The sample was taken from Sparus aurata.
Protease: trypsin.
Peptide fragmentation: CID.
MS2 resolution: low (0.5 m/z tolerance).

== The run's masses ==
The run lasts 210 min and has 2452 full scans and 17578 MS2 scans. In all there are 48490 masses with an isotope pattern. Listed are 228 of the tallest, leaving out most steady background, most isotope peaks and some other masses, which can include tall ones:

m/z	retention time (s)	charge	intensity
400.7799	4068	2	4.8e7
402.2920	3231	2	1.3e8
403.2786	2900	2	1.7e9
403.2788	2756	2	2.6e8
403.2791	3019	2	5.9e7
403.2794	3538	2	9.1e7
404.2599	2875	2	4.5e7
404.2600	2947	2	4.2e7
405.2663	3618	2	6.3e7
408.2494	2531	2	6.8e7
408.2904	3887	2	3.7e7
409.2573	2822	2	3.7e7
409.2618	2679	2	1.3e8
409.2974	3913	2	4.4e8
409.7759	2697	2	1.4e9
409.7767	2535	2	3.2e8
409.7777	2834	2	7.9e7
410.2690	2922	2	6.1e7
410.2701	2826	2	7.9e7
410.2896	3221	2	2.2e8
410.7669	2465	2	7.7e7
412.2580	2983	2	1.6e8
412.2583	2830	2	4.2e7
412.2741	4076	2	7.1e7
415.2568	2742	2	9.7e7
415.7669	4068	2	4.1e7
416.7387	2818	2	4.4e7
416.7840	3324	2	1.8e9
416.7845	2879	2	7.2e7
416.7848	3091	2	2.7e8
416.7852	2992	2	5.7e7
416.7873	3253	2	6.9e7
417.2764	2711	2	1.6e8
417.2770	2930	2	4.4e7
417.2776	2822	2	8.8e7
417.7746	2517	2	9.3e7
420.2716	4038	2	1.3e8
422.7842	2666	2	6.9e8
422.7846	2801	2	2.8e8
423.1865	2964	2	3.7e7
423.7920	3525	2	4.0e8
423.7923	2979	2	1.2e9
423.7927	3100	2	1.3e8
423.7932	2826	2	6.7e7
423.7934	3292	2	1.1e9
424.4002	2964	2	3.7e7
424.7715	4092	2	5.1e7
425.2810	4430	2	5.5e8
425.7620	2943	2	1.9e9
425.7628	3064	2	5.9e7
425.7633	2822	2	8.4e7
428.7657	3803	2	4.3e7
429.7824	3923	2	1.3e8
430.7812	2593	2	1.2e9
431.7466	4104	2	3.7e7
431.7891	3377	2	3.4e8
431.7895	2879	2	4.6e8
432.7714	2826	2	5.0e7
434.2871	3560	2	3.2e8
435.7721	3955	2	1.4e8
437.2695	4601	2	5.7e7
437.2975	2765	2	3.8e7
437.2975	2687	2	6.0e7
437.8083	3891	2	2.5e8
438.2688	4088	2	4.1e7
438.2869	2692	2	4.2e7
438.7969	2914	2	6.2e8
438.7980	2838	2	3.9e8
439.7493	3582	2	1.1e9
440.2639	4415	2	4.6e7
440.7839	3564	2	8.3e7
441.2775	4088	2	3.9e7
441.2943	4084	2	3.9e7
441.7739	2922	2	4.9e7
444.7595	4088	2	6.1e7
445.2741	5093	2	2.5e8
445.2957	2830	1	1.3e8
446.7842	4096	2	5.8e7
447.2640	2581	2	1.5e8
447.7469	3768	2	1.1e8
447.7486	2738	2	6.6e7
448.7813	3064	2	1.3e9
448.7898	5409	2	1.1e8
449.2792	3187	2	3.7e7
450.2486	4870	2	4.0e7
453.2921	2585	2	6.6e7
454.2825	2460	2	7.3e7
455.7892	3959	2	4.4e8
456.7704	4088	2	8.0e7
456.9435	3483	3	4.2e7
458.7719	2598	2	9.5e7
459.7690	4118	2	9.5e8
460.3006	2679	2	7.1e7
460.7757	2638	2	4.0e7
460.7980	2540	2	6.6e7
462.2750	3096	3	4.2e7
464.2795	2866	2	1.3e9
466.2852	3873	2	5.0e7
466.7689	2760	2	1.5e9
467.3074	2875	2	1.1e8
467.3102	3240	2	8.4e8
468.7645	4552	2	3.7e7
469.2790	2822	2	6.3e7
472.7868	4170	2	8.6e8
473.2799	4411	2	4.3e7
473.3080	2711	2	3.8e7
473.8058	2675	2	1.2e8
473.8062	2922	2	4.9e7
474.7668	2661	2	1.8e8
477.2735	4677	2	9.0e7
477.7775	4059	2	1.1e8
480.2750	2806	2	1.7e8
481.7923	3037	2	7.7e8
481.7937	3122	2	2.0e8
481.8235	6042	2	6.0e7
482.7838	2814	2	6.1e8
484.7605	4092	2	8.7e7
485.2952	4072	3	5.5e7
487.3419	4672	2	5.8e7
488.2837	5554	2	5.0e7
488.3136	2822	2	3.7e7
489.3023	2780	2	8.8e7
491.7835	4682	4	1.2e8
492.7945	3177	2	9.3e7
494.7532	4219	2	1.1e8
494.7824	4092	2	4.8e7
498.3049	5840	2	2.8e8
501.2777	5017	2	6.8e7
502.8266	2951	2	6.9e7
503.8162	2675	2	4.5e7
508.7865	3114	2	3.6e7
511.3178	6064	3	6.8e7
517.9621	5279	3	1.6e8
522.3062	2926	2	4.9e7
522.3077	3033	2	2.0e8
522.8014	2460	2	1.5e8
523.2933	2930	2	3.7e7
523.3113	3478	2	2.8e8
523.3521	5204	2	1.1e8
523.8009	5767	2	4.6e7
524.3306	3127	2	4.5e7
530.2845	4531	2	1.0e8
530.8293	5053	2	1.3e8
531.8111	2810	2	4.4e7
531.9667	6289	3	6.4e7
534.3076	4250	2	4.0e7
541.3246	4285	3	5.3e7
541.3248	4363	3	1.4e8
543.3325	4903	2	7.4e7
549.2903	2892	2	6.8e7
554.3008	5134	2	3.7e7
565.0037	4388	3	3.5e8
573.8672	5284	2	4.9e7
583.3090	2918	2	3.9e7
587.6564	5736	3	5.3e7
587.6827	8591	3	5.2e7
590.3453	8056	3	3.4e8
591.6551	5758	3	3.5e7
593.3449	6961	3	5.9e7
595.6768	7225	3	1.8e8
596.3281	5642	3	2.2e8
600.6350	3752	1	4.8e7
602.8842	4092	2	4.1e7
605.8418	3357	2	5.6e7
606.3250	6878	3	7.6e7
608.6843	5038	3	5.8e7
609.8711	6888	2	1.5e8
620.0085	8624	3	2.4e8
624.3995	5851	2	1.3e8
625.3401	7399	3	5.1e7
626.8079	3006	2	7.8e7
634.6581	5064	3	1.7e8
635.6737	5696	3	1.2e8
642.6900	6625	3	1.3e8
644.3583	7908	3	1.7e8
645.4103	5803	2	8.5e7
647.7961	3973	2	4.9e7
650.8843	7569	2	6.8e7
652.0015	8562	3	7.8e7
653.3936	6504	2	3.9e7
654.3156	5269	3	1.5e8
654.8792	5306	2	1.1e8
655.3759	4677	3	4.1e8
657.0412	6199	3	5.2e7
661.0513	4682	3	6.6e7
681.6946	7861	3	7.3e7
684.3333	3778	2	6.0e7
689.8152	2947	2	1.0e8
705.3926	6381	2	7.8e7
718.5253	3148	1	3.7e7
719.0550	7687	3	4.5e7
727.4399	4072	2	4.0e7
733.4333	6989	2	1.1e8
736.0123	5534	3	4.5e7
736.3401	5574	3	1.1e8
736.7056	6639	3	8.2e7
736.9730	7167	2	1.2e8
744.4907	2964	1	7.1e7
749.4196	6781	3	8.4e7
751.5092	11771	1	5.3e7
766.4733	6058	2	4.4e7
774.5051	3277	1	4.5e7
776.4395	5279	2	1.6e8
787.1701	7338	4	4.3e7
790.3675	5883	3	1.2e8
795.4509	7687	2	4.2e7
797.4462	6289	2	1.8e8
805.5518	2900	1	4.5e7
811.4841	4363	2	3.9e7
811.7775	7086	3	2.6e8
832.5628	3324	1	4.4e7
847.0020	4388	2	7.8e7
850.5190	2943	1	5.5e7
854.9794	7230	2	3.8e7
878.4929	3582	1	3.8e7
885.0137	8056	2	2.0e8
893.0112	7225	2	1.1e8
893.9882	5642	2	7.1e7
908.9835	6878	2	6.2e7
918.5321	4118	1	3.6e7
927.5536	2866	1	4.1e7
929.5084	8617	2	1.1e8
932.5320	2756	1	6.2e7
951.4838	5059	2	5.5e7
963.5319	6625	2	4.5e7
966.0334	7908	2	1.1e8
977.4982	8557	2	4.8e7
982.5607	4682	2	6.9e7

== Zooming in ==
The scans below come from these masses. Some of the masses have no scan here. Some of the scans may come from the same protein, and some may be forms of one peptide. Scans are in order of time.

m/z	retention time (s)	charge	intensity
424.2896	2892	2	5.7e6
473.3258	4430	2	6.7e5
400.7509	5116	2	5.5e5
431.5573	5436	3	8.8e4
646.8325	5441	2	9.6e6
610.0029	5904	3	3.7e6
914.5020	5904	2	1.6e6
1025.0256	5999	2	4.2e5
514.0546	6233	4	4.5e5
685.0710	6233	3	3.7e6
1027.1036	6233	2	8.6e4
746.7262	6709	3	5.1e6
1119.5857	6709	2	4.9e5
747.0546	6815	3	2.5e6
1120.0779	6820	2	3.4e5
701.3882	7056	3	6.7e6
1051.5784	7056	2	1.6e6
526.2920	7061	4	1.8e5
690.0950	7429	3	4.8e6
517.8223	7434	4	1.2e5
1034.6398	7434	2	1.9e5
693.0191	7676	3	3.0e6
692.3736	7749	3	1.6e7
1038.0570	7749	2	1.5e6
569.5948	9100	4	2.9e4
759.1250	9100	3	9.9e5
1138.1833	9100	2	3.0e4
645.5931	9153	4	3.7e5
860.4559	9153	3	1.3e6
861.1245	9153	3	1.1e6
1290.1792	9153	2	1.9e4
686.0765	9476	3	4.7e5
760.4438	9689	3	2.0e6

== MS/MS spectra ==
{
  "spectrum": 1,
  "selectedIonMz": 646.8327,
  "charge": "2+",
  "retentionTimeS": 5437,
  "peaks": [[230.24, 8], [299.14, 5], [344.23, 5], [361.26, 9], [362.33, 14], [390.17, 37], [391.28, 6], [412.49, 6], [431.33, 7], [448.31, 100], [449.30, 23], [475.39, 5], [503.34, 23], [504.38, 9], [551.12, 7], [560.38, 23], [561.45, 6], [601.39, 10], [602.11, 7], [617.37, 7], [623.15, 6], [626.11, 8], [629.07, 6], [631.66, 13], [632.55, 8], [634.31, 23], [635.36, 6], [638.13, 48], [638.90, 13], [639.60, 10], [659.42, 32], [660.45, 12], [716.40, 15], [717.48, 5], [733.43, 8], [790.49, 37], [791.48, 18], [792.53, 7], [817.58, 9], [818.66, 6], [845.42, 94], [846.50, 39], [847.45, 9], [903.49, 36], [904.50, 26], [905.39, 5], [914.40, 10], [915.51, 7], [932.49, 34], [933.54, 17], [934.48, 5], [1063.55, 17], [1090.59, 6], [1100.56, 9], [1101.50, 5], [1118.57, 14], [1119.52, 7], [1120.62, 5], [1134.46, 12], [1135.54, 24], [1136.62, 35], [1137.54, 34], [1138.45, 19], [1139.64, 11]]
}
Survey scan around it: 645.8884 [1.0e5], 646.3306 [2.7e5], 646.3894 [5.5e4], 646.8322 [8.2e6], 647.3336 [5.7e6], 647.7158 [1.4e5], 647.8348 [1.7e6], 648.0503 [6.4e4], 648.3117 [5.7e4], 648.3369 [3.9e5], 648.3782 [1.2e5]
Call: (tmt)-C(cam)LGVGESWR (prob. 99%)
From: Ubiquitin carboxyl-terminal hydrolase (UCHL1, A0A671YXK2)
Assignments: 344.23 y2-NH3 | 361.26 y2 | 362.33 a1 | 390.17 b1 | 391.28 b1 M+1 | 431.33 y3-NH3 | 448.31 y3 | 449.30 y3 M+1 | 475.39 a2 | 503.34 b2 | 504.38 b2 M+1 | 560.38 b3 | 561.45 b3 M+1 | 617.37 y5-NH3 | 634.31 y5 | 635.36 y5 M+1 | 638.13 precursor-H2O++ | 659.42 b4 | 660.45 b4 M+1 | 716.40 b5 | 717.48 b5 M+1 | 733.43 y6 | 790.49 y7 | 791.48 y7 M+1 | 845.42 b6 | 846.50 b6 M+1 | 903.49 y8 | 904.50 y8 M+1 | 914.40 b7-H2O | 932.49 b7 | 933.54 b7 M+1 | 1090.59 a8 | 1100.56 b8-H2O | 1101.50 b8-H2O M+1 | 1118.57 b8 | 1119.52 b8 M+1

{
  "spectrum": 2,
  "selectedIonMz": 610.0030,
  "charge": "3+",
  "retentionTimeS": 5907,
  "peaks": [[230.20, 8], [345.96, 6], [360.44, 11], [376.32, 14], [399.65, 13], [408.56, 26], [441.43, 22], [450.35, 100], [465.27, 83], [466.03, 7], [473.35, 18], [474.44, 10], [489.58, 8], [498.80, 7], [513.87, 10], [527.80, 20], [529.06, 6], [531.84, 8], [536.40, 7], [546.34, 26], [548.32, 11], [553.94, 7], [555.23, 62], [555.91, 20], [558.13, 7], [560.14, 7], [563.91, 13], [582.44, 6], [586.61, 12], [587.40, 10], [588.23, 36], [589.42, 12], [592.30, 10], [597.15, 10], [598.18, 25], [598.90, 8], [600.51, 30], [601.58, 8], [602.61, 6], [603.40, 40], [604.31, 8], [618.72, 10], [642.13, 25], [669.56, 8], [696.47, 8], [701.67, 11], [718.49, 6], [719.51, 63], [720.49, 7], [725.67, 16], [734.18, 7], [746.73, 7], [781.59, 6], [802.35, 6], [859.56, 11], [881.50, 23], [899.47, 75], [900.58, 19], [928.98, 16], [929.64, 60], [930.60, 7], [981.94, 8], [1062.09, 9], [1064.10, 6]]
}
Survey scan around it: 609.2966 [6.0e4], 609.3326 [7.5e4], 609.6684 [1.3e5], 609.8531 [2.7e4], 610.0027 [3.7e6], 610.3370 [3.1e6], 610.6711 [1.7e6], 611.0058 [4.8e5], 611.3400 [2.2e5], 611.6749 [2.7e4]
Call: (tmt)-SSTLTPLPTIDPSNR (prob. 99%)
From: Ciliary microtubule inner protein 2B (cimip2b, A0A671Y8A8)
Assignments: 360.44 b5++ | 376.32 y3 | 441.43 y8-H2O++ | 450.35 y8++ | 465.27 b7++ | 473.35 y4 | 513.87 b8++ | 546.34 y10-H2O++ | 555.23 y10++ | 588.23 y5 | 589.42 y5 M+1 | 600.51 b4-H2O | 601.58 b4-H2O M+1 | 669.56 b11-H2O++ | 719.51 b5 | 720.49 b5 M+1 | 802.35 y7 | 881.50 y8-H2O | 899.47 y8 | 900.58 y8 M+1 | 929.64 b7 | 930.60 b7 M+1

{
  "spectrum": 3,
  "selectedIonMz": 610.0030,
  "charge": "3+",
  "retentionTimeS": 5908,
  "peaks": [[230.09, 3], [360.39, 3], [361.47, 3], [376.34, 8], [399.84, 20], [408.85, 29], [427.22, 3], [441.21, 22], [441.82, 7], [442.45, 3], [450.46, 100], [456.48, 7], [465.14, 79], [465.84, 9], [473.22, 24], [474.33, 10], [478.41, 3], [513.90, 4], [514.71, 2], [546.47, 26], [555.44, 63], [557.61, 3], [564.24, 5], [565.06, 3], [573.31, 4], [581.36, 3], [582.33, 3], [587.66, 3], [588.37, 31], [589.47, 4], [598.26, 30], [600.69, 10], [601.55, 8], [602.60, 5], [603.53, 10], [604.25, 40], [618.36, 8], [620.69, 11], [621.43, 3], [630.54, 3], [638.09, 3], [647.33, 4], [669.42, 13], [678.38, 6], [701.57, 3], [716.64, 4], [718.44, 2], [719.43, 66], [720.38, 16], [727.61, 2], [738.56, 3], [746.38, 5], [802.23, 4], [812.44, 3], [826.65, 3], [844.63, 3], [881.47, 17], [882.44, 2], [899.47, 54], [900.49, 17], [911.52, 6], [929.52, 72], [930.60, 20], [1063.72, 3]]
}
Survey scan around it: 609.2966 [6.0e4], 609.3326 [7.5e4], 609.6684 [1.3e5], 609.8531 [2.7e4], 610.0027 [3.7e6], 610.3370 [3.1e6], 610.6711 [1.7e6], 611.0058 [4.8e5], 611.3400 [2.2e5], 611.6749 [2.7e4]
Same precursor as scan 2 and at about the same time. Recurring here: that scan's b7, b7++, b8++, y4, y5, y8, y8++ and y10++.
Call: (tmt)-SSTLTPLPTIDPSNR (prob. 99%)
From: Ciliary microtubule inner protein 2B (cimip2b, A0A671Y8A8)
Assignments: 376.34 y3 or a2 | 408.85 b6++ | 441.21 y8-H2O++ | 450.46 y8++ | 465.14 b7++ | 473.22 y4 | 474.33 y4 M+1 | 513.90 b8++ | 546.47 y10-H2O++ | 555.44 y10++ | 588.37 y5 | 589.47 y5 M+1 | 604.25 precursor-H2O+++ | 618.36 b4 | 620.69 b10++ | 669.42 b11-H2O++ | 678.38 b11++ | 719.43 b5 | 720.38 b5 M+1 | 881.47 y8-H2O | 899.47 y8 | 900.49 y8 M+1 | 911.52 b7-H2O | 929.52 b7 | 930.60 b7 M+1

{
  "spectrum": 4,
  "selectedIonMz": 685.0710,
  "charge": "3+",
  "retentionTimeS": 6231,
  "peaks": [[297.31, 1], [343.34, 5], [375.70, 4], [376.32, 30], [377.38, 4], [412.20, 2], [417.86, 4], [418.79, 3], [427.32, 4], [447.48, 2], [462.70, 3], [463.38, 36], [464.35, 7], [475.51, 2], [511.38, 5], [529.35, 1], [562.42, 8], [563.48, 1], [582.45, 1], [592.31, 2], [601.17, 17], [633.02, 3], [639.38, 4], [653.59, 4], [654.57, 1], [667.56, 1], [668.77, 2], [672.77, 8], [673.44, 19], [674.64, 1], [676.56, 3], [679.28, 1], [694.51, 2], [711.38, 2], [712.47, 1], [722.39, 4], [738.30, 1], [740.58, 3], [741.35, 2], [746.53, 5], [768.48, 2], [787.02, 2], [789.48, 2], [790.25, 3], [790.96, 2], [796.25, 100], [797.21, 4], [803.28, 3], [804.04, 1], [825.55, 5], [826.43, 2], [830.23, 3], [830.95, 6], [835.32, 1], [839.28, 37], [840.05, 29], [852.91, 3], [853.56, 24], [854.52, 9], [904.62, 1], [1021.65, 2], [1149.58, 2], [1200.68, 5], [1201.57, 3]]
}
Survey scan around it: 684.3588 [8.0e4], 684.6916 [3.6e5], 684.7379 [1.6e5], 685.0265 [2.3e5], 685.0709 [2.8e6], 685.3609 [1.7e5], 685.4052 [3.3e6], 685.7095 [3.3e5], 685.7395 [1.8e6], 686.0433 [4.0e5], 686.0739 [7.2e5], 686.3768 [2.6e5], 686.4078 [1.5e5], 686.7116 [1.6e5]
Call: (tmt)-LPAAASLPAQDVQVSK(tmt) (prob. 99%)
From: Ubiquinol-cytochrome c reductase core protein 2a (LOC115576375, A0A671XZB4)
Assignments: 343.34 b1 | 376.32 y1 | 377.38 y1 M+1 | 463.38 y2 | 464.35 y2 M+1 | 562.42 y3 | 563.48 y3 M+1 | 601.17 y9++ | 633.02 b11++ | 653.59 b5 | 654.57 b5 M+1 | 673.44 y4-NH3 or b12-H2O++ | 722.39 b6-H2O | 740.58 b6 | 746.53 b13++ | 796.25 b14++ | 825.55 a7 | 839.28 b15++ | 853.56 b7 | 854.52 b7 M+1 | 1021.65 b9 | 1200.68 y9 | 1201.57 y9 M+1

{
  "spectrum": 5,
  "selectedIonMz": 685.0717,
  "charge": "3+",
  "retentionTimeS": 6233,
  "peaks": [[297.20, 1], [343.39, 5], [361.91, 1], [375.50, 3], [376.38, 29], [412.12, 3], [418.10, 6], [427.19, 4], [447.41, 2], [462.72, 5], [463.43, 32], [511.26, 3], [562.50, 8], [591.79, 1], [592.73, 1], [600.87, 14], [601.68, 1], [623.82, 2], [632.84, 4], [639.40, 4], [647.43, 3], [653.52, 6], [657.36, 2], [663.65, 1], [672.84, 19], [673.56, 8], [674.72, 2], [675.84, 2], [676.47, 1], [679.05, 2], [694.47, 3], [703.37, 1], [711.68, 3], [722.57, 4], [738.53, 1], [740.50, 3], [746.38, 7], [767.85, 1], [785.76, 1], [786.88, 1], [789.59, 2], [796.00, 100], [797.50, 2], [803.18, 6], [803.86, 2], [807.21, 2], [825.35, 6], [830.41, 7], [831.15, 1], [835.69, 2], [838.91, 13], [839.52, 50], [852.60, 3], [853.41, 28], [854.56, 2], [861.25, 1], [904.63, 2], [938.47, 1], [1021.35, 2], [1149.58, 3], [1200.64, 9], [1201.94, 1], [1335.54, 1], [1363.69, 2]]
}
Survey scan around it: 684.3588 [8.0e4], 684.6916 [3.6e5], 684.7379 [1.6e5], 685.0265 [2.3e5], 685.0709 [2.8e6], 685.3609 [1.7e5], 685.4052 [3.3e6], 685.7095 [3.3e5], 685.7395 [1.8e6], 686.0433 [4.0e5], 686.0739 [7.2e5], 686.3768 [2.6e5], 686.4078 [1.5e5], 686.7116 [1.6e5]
The same precursor as scan 4 and at about the same time. Shared peaks include scan 4's b6, b14++, b15++, y1, y2, y3, y9 and y9++.
Call: (tmt)-LPAAASLPAQDVQVSK(tmt) (prob. 99%)
From: Ubiquinol-cytochrome c reductase core protein 2a (LOC115576375, A0A671XZB4)
Assignments: 343.39 b1 | 376.38 y1 | 463.43 y2 | 562.50 y3 | 600.87 y9++ | 653.52 b5 | 673.56 b12-H2O++ or y4-NH3 | 722.57 b6-H2O | 740.50 b6 | 789.59 y5 | 796.00 b14++ | 839.52 b15++ | 904.63 y6 | 1200.64 y9

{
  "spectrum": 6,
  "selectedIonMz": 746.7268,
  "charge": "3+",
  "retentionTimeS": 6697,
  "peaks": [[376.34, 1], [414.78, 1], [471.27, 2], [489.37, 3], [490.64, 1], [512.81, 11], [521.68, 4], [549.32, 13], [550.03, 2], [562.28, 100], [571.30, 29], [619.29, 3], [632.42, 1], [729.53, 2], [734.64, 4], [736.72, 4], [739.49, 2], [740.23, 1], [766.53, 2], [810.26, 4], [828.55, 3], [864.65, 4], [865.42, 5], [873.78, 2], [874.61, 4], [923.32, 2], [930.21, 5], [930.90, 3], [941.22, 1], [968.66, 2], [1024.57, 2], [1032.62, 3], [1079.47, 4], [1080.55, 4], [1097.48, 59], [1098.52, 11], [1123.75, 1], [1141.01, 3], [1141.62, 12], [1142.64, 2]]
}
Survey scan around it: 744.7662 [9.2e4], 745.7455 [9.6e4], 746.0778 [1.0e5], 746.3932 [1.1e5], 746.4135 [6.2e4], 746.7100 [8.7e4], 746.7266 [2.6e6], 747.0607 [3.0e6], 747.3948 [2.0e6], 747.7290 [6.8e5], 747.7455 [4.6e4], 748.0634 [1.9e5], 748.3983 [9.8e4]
Call: (tmt)-TVNNAVITVPAYFNDSQR (prob. 90%)
From: Heat shock protein 8 (HSPA8, A0A671U983)
Assignments: 549.32 y9++ | 562.28 b9-H2O++ | 571.30 b9++ | 619.29 y5 | 729.53 b5 | 766.53 y6 | 828.55 b6 | 1024.57 b8-H2O | 1032.62 b17++ | 1079.47 y9-H2O | 1097.48 y9 | 1098.52 y9 M+1 | 1141.62 b9 | 1142.64 b9 M+1

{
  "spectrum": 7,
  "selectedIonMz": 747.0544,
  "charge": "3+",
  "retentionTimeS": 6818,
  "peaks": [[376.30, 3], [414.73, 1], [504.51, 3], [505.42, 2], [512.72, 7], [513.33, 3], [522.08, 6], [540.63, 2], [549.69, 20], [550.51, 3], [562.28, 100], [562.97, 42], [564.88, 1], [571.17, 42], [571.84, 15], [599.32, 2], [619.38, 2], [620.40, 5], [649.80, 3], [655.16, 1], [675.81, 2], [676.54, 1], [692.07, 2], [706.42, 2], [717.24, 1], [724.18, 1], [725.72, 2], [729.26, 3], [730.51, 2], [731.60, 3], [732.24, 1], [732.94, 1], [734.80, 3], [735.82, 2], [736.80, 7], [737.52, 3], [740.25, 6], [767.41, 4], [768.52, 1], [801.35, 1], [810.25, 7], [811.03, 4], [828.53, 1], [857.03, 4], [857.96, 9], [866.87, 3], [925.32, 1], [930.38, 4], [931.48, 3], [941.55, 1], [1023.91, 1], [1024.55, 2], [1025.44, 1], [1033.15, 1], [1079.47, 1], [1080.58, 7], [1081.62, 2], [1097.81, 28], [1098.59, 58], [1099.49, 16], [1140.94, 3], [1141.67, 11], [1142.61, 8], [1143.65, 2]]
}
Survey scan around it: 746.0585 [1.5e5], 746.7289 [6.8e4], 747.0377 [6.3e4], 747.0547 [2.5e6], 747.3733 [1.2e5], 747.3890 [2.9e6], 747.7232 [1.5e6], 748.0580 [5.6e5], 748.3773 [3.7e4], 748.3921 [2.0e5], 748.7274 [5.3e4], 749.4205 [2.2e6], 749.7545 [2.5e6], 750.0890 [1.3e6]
Relative to scan 6, this peptide measures about 0.98 Da heavier. The peaks in common include that scan's b9, b9++ and y9++.
Call: (tmt)-TVNNAVITVPAYFN(deam)DSQR (prob. 85%) or (tmt)-TVNNAVITVPAYFNDSQ(deam)R (prob. 10%)
Same sequence; the site is what is uncertain.
From: Heat shock protein 8 (HSPA8, A0A671U983)
Assignments (first sequence): 549.69 y9++ | 562.28 b9-H2O++ | 571.17 b9++ | 620.40 y5 | 649.80 y11++ | 767.41 y6 | 768.52 y6 M+1 | 930.38 y7 | 931.48 y7 M+1 | 1080.58 y9-H2O | 1081.62 y9-H2O M+1 | 1098.59 y9 | 1099.49 y9 M+1 | 1141.67 b9 | 1142.61 b9 M+1

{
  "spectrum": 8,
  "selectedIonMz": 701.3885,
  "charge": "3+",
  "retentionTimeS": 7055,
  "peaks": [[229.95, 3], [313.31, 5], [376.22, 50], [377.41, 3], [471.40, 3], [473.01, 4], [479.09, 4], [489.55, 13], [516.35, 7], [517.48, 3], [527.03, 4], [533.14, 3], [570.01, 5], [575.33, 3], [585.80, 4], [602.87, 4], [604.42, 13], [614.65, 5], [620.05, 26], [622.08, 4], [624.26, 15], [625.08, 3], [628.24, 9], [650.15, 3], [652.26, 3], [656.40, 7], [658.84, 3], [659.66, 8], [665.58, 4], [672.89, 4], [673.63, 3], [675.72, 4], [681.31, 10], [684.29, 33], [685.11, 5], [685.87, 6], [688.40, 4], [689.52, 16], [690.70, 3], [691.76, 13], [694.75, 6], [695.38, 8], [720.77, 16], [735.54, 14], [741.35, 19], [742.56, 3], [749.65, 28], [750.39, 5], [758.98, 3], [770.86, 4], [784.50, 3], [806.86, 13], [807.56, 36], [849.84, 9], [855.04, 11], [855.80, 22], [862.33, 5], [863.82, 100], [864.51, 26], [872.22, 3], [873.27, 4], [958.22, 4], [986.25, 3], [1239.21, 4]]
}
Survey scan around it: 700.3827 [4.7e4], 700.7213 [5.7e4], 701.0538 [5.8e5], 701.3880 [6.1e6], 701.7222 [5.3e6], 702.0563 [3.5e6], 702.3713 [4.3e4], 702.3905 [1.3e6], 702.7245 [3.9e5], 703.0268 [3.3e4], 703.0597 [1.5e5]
Call: (tmt)-VEGIINPTNAEMDLK(tmt) (prob. 99%)
From: MacroH2A.2 histone (MACROH2A2, A0A671UF79)
Assignments: 376.22 y1 | 377.41 y1 M+1 | 471.40 y2-H2O | 489.55 y2 | 604.42 y3 | 620.05 b10++ | 624.26 y9++ | 628.24 b4 | 681.31 y10++ | 684.29 b11++ | 735.54 y4 | 741.35 b5 | 807.56 b13++ | 855.04 b14-H2O++ | 863.82 b14++ | 864.51 y5

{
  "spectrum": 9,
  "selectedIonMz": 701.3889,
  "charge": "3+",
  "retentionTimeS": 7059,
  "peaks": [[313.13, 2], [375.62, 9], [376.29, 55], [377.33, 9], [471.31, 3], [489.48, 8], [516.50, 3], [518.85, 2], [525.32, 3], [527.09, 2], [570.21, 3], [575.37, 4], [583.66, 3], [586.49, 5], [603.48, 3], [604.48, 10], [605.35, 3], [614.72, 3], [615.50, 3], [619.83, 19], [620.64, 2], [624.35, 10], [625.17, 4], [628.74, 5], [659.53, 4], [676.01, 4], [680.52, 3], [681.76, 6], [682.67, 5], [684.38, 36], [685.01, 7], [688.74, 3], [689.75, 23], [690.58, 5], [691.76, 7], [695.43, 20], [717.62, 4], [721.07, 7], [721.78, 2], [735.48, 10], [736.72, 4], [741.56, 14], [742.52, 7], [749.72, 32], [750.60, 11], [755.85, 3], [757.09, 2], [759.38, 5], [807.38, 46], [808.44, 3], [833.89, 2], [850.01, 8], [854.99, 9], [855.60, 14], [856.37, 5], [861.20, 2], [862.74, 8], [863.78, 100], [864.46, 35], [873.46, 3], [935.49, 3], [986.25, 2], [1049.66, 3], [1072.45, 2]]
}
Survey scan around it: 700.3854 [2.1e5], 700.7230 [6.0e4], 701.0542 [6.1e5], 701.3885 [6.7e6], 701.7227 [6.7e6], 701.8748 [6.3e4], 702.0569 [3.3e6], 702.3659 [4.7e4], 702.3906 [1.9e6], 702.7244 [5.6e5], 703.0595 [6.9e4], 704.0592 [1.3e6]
Same precursor as scan 8 and at about the same time. Shared peaks include that scan's b13++, b14++, y1, y2, y3, y4, y5 and y9++.
Call: (tmt)-VEGIINPTNAEMDLK(tmt) (prob. 99%)
From: MacroH2A.2 histone (MACROH2A2, A0A671UF79)
Assignments: 376.29 y1 | 377.33 y1 M+1 | 489.48 y2 | 525.32 y7++ | 586.49 y3-H2O | 604.48 y3 | 605.35 y3 M+1 | 619.83 b10++ | 624.35 y9++ | 684.38 b11++ | 695.43 precursor-H2O+++ | 735.48 y4 | 741.56 b5 | 742.52 b5 M+1 | 749.72 b12++ | 807.38 b13++ | 854.99 b14-H2O++ | 855.60 b6 | 863.78 b14++ | 864.46 y5 | 935.49 y6 | 1049.66 y7

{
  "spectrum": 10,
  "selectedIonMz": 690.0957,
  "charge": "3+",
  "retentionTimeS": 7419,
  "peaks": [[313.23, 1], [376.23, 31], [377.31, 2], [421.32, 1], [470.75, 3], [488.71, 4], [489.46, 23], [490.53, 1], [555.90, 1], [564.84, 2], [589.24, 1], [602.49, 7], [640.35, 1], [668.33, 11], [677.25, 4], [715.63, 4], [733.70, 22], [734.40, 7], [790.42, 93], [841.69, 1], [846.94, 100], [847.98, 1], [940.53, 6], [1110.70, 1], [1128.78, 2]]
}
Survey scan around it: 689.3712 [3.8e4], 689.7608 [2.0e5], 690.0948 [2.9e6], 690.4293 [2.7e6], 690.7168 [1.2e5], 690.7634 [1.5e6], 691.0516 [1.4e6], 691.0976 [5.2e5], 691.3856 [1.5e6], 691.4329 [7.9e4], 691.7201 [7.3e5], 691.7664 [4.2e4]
Call: (tmt)-QAAIEVVPSASALIIK(tmt) (prob. 90%)
From: Large ribosomal subunit protein uL11 (RPL12, A0A671X718)
Assignments: 376.23 y1 | 377.31 y1 M+1 | 470.75 b7++ | 489.46 y2 | 490.53 y2 M+1 | 602.49 y3 | 668.33 b12-H2O++ | 677.25 b12++ | 715.63 y4 | 733.70 b13++ | 790.42 b14++ | 846.94 b15++ | 940.53 b7 | 1128.78 y9

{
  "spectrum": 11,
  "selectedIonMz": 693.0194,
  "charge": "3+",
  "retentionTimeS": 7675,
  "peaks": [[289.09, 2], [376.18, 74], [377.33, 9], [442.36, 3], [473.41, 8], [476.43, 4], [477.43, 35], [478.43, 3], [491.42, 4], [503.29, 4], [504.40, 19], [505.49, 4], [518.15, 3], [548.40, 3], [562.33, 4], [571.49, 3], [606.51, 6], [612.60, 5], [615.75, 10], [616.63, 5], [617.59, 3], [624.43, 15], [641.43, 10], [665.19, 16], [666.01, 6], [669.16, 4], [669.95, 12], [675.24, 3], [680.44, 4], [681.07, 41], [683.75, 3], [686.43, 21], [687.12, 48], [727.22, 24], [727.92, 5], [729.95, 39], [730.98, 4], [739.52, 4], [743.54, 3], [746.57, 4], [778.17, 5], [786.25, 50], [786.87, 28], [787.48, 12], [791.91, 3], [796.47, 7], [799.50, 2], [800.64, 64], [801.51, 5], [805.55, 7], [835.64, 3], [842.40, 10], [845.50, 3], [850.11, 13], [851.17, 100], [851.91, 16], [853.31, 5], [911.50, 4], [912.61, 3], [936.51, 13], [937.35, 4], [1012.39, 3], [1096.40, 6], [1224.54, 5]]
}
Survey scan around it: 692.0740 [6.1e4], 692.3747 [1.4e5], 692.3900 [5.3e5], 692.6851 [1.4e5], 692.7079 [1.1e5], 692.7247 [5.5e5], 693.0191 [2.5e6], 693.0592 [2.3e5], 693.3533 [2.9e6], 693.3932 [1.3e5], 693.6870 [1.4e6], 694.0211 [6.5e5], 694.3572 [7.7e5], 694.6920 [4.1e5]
Call: (tmt)-VITDFMC(cam)QGGDFTK(tmt) (prob. 99%)
From: Peptidyl-prolyl cis-trans isomerase (LOC115592636, A0A671YKH6)
Assignments: 376.18 y1 | 377.33 y1 M+1 | 442.36 b2 | 477.43 y2 | 478.43 y2 M+1 | 491.42 y7++ | 571.49 y8++ | 606.51 y3-H2O | 624.43 y3 | 641.43 b9++ | 669.95 b10++ | 687.12 precursor-H2O+++ | 727.22 b11++ | 739.52 y4 | 796.47 y5 | 800.64 b12++ | 805.55 b5 | 842.40 b13-H2O++ | 851.17 b13++ | 936.51 b6 | 937.35 b6 M+1 | 1224.54 b8

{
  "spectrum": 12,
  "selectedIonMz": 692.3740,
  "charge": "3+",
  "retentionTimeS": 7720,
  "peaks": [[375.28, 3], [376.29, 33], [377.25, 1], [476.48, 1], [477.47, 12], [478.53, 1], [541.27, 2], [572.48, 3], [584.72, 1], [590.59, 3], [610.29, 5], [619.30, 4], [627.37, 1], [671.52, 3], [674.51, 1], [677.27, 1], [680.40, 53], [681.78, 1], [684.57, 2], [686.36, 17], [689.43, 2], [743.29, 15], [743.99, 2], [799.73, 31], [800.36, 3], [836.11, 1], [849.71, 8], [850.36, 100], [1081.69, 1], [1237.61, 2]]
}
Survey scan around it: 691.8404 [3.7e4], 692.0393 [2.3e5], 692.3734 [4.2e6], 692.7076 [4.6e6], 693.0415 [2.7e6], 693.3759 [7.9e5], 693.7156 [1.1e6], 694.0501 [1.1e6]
Call: (tmt)-SFYPEEVSSMVLTK(tmt) (prob. 90%)
From: Heat shock protein 8 (HSPA8, A0A671U983)
Assignments: 376.29 y1 | 377.25 y1 M+1 | 477.47 y2 | 478.53 y2 M+1 | 541.27 b7++ | 572.48 y3-H2O | 590.59 y3 | 610.29 b3-NH3 | 619.30 b9-H2O++ | 671.52 y4-H2O | 686.36 precursor-H2O+++ | 743.29 b11++ | 799.73 b12++ | 850.36 b13++

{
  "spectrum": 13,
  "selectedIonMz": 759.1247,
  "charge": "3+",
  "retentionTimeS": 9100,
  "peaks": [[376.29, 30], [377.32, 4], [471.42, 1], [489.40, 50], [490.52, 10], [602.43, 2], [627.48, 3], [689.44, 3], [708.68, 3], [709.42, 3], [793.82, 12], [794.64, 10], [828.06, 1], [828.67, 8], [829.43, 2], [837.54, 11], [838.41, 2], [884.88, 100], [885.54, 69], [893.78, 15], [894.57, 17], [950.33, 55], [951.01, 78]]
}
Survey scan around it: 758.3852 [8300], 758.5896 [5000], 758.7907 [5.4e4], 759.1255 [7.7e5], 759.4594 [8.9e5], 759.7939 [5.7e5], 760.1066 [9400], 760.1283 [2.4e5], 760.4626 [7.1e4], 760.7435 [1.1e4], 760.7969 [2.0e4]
Call: (tmt)-VAEQTPLTALYVASLIK(tmt) (prob. 90%)
From: aldehyde dehydrogenase (NAD(+)) (ALDH2, A0A671XID6)
Assignments: 376.29 y1 | 377.32 y1 M+1 | 489.40 y2 | 490.52 y2 M+1 | 602.43 y3 | 627.48 b10++ | 689.44 y4 | 793.82 b13++ | 828.67 b14-H2O++ | 837.54 b14++ or b6-H2O | 884.88 b15-H2O++ | 893.78 b15++ | 951.01 b16++

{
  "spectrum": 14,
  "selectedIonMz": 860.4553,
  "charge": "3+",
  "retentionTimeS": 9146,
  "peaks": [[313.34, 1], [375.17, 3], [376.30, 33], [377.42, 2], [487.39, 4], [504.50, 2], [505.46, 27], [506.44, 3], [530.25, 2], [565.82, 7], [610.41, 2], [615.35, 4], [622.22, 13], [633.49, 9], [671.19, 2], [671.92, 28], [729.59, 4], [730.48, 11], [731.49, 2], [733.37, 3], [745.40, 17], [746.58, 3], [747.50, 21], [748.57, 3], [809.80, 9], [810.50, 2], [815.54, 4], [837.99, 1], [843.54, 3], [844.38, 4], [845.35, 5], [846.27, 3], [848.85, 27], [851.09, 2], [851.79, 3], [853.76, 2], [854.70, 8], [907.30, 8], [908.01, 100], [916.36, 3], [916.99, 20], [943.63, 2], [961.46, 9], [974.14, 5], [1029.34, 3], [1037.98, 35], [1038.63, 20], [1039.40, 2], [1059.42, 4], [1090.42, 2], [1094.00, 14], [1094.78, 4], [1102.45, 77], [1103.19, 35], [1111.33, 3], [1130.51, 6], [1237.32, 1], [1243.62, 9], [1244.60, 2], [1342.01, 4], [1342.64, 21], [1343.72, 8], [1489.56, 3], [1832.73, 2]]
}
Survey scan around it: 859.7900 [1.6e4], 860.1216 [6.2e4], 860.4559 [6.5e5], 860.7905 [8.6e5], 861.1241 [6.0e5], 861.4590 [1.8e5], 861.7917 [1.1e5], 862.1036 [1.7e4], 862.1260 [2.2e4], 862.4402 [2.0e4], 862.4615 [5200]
Call: (tmt)-AEDNADTLALVFETLNQEK(tmt) (prob. 99%)
From: DNA sliding clamp PCNA (PCNA, A0A0E3EKM2)
Assignments: 376.30 y1 | 377.42 y1 M+1 | 487.39 y2-H2O | 505.46 y2 | 506.44 y2 M+1 | 565.82 b9++ | 615.35 y3-H2O | 622.22 b10++ | 633.49 y3 | 671.92 b11++ | 730.48 b5 | 731.49 b5 M+1 | 745.40 b12++ | 747.50 y4 | 748.57 y4 M+1 | 809.80 b13++ | 843.54 y5-NH3 | 845.35 b6 | 846.27 b6 M+1 | 854.70 precursor-H2O+++ | 908.01 b15-H2O++ | 943.63 y6-H2O | 961.46 y6 or y15++ | 974.14 b16++ | 1037.98 b17++ | 1059.42 b8 | 1090.42 y7 | 1094.00 b18-H2O++ or b18-NH3++ | 1102.45 b18++ | 1130.51 b9 | 1243.62 b10 | 1244.60 b10 M+1 | 1342.64 b11 | 1343.72 b11 M+1

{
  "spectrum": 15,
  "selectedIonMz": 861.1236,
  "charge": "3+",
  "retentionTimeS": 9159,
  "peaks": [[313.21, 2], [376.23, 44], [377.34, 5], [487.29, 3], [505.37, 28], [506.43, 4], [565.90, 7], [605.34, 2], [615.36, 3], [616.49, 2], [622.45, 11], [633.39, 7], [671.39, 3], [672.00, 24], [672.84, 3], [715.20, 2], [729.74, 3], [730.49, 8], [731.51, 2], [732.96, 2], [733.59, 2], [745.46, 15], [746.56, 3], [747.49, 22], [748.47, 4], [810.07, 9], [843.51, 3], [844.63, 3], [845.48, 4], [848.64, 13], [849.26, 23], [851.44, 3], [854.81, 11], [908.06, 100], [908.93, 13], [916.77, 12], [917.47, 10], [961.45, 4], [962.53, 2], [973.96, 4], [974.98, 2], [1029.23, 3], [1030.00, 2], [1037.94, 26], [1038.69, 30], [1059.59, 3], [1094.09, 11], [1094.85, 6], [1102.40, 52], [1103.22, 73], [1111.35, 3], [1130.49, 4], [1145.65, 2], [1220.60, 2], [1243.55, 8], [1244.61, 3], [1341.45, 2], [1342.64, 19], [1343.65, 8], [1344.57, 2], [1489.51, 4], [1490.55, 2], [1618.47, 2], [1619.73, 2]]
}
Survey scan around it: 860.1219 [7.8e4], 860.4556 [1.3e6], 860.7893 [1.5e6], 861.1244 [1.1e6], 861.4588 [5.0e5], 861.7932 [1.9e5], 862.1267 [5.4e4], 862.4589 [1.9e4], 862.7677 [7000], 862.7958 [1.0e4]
Call: (tmt)-AEDNADTLALVFETLNQEK(tmt) picked at isotope +2 (prob. 99%)
From: DNA sliding clamp PCNA (PCNA, A0A0E3EKM2)
Assignments: 376.23 y1 | 377.34 y1 M+1 | 487.29 y2-H2O | 505.37 y2 | 506.43 y2 M+1 | 565.90 b9++ | 615.36 y3-H2O | 622.45 b10++ | 633.39 y3 | 672.00 b11++ | 730.49 b5 or y4-NH3 | 745.46 b12++ | 747.49 y4 | 748.47 y4 M+1 | 810.07 b13++ | 843.51 y5-NH3 | 845.48 b6 | 851.44 b14-H2O++ | 854.81 precursor-H2O+++ | 908.06 b15-H2O++ | 917.47 b15++ | 973.96 b16++ | 1029.23 b17-H2O++ | 1037.94 b17++ | 1059.59 b8 | 1102.40 b18++ | 1130.49 b9 | 1220.60 y8-NH3 | 1243.55 b10 | 1244.61 b10 M+1 | 1342.64 b11 | 1343.65 b11 M+1

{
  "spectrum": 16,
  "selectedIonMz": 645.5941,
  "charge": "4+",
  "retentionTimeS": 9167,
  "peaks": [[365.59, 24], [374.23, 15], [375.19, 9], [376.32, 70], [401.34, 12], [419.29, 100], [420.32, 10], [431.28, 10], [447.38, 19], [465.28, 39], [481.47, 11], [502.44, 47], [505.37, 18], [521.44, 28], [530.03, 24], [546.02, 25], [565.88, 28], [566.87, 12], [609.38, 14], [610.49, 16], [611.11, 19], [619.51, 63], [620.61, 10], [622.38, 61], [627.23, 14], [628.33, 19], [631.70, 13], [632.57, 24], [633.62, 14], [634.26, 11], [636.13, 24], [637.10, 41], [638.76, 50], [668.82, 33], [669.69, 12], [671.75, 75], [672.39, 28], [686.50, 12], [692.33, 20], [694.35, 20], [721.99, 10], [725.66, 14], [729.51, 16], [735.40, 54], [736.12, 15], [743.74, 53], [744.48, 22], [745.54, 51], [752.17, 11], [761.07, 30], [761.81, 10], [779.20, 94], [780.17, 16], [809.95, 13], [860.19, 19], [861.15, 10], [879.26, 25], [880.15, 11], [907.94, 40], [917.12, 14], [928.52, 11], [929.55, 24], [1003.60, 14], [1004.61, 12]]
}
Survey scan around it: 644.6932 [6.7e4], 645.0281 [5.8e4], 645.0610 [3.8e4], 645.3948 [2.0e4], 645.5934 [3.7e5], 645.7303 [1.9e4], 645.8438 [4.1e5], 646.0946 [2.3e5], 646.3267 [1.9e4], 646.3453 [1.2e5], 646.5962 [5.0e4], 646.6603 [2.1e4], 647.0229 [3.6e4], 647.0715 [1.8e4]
The same neutral mass as scan 14, at another charge and at about the same time. Shared peaks include that scan's b9++, b10++, b11++, b12++, b13++, y1 and y2.
Call: (tmt)-AEDNADTLALVFETLNQEK(tmt) (prob. 99%)
From: DNA sliding clamp PCNA (PCNA, A0A0E3EKM2)
Assignments: 376.32 y1 | 481.47 y6++ | 505.37 y2 | 565.88 b9++ | 619.51 y8++ | 622.38 b10++ | 668.82 y9++ | 671.75 b11++ | 725.66 y10++ | 745.54 b12++ | 761.07 y11++ | 809.95 b13++ | 907.94 b15-H2O++ | 928.52 b7-H2O

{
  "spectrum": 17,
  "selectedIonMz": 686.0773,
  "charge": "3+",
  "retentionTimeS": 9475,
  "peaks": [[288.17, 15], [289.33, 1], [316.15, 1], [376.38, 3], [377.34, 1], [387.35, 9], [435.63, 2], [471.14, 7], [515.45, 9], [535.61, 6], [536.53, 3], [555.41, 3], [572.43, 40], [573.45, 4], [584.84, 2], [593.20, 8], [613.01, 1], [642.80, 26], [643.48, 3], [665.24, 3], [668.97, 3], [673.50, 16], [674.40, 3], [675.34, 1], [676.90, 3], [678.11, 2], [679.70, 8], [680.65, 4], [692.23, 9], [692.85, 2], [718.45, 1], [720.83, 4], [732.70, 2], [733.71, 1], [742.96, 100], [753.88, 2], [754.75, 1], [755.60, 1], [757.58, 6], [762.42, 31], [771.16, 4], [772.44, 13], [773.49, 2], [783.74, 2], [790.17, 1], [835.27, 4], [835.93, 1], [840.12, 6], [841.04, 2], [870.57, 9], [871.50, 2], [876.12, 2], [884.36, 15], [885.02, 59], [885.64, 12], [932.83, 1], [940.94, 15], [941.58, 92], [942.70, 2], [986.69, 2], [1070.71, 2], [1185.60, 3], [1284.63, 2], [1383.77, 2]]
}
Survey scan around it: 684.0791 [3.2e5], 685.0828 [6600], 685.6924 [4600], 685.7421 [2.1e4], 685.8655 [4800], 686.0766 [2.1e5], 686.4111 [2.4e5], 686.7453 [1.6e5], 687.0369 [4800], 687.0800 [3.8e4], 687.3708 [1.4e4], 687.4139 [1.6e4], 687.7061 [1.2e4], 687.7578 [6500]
Call: (tmt)-LTSIIIAEDVVTGQVLR (prob. 99%)
From: Nucleoporin 210 (NUP210, A0A671W1T3)
Assignments: 288.17 y2 | 387.35 y3 | 515.45 y4 | 555.41 y5-NH3 | 572.43 y5 | 573.45 y5 M+1 | 642.80 b10++ | 673.50 y6 | 674.40 y6 M+1 | 692.23 b11++ | 742.96 b12++ | 757.58 b5 | 762.42 b13-H2O++ | 772.44 y7 | 773.49 y7 M+1 | 870.57 b6 | 876.12 b15-H2O++ | 885.02 b15++ | 941.58 b16++ or b7 | 986.69 y9 | 1070.71 b8 | 1383.77 b11

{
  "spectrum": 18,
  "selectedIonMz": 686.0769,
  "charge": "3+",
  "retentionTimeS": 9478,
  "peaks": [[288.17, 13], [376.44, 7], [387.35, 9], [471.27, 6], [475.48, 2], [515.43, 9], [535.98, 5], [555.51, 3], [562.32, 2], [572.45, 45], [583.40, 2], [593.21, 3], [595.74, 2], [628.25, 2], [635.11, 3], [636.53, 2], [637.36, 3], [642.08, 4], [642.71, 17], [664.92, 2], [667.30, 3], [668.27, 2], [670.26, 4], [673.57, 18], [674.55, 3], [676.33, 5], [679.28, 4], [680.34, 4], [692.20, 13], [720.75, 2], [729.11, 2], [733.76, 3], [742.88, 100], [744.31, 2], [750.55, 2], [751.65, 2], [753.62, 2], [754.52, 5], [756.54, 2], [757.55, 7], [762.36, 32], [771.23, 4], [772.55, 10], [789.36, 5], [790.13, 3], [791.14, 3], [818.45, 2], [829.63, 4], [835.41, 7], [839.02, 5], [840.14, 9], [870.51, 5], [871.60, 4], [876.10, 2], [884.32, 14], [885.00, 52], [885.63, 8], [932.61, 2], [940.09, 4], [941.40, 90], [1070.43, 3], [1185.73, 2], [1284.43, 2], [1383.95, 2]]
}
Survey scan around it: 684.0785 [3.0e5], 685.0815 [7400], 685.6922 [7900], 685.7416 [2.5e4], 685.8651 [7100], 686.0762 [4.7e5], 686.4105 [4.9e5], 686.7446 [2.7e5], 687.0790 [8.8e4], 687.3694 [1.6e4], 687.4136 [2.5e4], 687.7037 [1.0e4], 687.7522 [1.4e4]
Same precursor as scan 17 and at about the same time. Recurring here: scan 17's b12++, b15++, y2, y3, y4, y5, y6 and y7.
Call: (tmt)-LTSIIIAEDVVTGQVLR (prob. 99%)
From: Nucleoporin 210 (NUP210, A0A671W1T3)
Assignments: 288.17 y2 | 387.35 y3 | 515.43 y4 | 535.98 b8++ | 572.45 y5 | 642.71 b10++ | 673.57 y6 | 674.55 y6 M+1 | 692.20 b11++ | 742.88 b12++ | 757.55 b5 | 762.36 b13-H2O++ | 772.55 y7 | 876.10 b15-H2O++ | 885.00 b15++ | 932.61 b16-H2O++ | 941.40 b16++ | 1185.73 b9 | 1383.95 b11

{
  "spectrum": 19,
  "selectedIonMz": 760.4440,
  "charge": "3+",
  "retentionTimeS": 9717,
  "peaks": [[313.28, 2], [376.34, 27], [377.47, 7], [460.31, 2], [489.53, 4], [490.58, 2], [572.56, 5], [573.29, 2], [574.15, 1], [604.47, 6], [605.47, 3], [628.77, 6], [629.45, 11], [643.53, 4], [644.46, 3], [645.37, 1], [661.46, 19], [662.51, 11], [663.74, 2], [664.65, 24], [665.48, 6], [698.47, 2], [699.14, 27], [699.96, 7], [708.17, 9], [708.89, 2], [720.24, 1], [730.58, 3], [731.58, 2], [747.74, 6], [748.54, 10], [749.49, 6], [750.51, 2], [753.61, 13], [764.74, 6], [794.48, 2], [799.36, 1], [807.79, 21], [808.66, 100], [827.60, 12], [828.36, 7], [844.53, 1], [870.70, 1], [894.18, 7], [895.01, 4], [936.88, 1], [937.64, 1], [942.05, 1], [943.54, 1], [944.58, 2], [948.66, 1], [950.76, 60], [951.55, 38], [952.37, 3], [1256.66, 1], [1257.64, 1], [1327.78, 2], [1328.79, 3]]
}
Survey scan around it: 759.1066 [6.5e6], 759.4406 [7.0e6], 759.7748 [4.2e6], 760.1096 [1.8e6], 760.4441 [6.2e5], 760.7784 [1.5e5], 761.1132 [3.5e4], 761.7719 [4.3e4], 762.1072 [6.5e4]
Call: (tmt)-HIRLLPLAWNTENGGK(tmt) picked at isotope +2 (prob. 45%)
From: Contactin associated protein 1 (cntnap1, A0A671Y0T7), if the peptide is right
Assignments: 376.34 y1 | 377.47 y1 M+1 | 572.56 b8++ | 604.47 y4 | 605.47 y4 M+1 | 708.17 y11++

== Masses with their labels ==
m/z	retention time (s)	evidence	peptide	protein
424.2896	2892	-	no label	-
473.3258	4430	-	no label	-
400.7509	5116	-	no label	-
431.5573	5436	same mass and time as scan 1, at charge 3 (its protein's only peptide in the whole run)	(tmt)-C(cam)LGVGESWR	UCHL1 (rests on one peptide)
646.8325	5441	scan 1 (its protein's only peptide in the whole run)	(tmt)-C(cam)LGVGESWR	UCHL1 (rests on one peptide)
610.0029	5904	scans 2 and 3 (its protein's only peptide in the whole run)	(tmt)-SSTLTPLPTIDPSNR	cimip2b (rests on one peptide)
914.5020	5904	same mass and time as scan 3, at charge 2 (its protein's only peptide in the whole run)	(tmt)-SSTLTPLPTIDPSNR	cimip2b (rests on one peptide)
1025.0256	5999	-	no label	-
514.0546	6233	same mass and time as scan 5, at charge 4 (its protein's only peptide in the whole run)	(tmt)-LPAAASLPAQDVQVSK(tmt)	Ubiquinol-cytochrome c reductase core protein 2a (A0A671XZB4) (rests on one peptide)
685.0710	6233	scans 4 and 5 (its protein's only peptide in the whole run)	(tmt)-LPAAASLPAQDVQVSK(tmt)	Ubiquinol-cytochrome c reductase core protein 2a (A0A671XZB4) (rests on one peptide)
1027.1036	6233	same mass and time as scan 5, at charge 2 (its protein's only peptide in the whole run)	(tmt)-LPAAASLPAQDVQVSK(tmt)	Ubiquinol-cytochrome c reductase core protein 2a (A0A671XZB4) (rests on one peptide)
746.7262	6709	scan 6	(tmt)-TVNNAVITVPAYFNDSQR	HSPA8
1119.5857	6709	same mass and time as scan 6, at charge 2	(tmt)-TVNNAVITVPAYFNDSQR	HSPA8
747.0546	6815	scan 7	(tmt)-TVNNAVITVPAYFN(deam)DSQR (site uncertain)	HSPA8
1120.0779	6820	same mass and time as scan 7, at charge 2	(tmt)-TVNNAVITVPAYFN(deam)DSQR (site uncertain)	HSPA8
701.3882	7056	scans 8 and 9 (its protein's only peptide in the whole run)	(tmt)-VEGIINPTNAEMDLK(tmt)	MACROH2A2 (rests on one peptide)
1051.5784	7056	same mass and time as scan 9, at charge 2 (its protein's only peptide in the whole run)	(tmt)-VEGIINPTNAEMDLK(tmt)	MACROH2A2 (rests on one peptide)
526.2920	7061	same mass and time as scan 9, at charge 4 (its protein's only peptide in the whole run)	(tmt)-VEGIINPTNAEMDLK(tmt)	MACROH2A2 (rests on one peptide)
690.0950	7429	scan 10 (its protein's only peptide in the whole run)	(tmt)-QAAIEVVPSASALIIK(tmt)	RPL12 (rests on one peptide)
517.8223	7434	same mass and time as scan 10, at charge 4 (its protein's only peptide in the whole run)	(tmt)-QAAIEVVPSASALIIK(tmt)	RPL12 (rests on one peptide)
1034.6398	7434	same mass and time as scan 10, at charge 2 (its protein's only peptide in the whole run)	(tmt)-QAAIEVVPSASALIIK(tmt)	RPL12 (rests on one peptide)
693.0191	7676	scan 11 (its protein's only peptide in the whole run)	(tmt)-VITDFMC(cam)QGGDFTK(tmt)	Peptidyl-prolyl cis-trans isomerase (A0A671YKH6) (rests on one peptide)
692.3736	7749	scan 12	(tmt)-SFYPEEVSSMVLTK(tmt)	HSPA8
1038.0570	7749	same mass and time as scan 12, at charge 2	(tmt)-SFYPEEVSSMVLTK(tmt)	HSPA8
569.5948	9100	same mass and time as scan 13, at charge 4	(tmt)-VAEQTPLTALYVASLIK(tmt)	ALDH2
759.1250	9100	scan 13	(tmt)-VAEQTPLTALYVASLIK(tmt)	ALDH2
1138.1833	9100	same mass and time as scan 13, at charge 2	(tmt)-VAEQTPLTALYVASLIK(tmt)	ALDH2
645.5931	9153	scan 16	(tmt)-AEDNADTLALVFETLNQEK(tmt)	PCNA
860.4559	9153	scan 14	(tmt)-AEDNADTLALVFETLNQEK(tmt)	PCNA
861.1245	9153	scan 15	(tmt)-AEDNADTLALVFETLNQEK(tmt) picked at isotope +2	PCNA
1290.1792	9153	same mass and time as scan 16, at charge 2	(tmt)-AEDNADTLALVFETLNQEK(tmt)	PCNA
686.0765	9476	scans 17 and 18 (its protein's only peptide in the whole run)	(tmt)-LTSIIIAEDVVTGQVLR	NUP210 (rests on one peptide)
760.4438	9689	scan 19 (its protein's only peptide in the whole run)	(tmt)-HIRLLPLAWNTENGGK(tmt) picked at isotope +2 (only a guess)	cntnap1, if the peptide is right (rests on one peptide)

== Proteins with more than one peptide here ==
- Scans 6, 7 and 12: 2 peptides of Heat shock protein 8 (HSPA8, A0A671U983). These scans cover residues 113-126 and 138-155 of its 665 residues.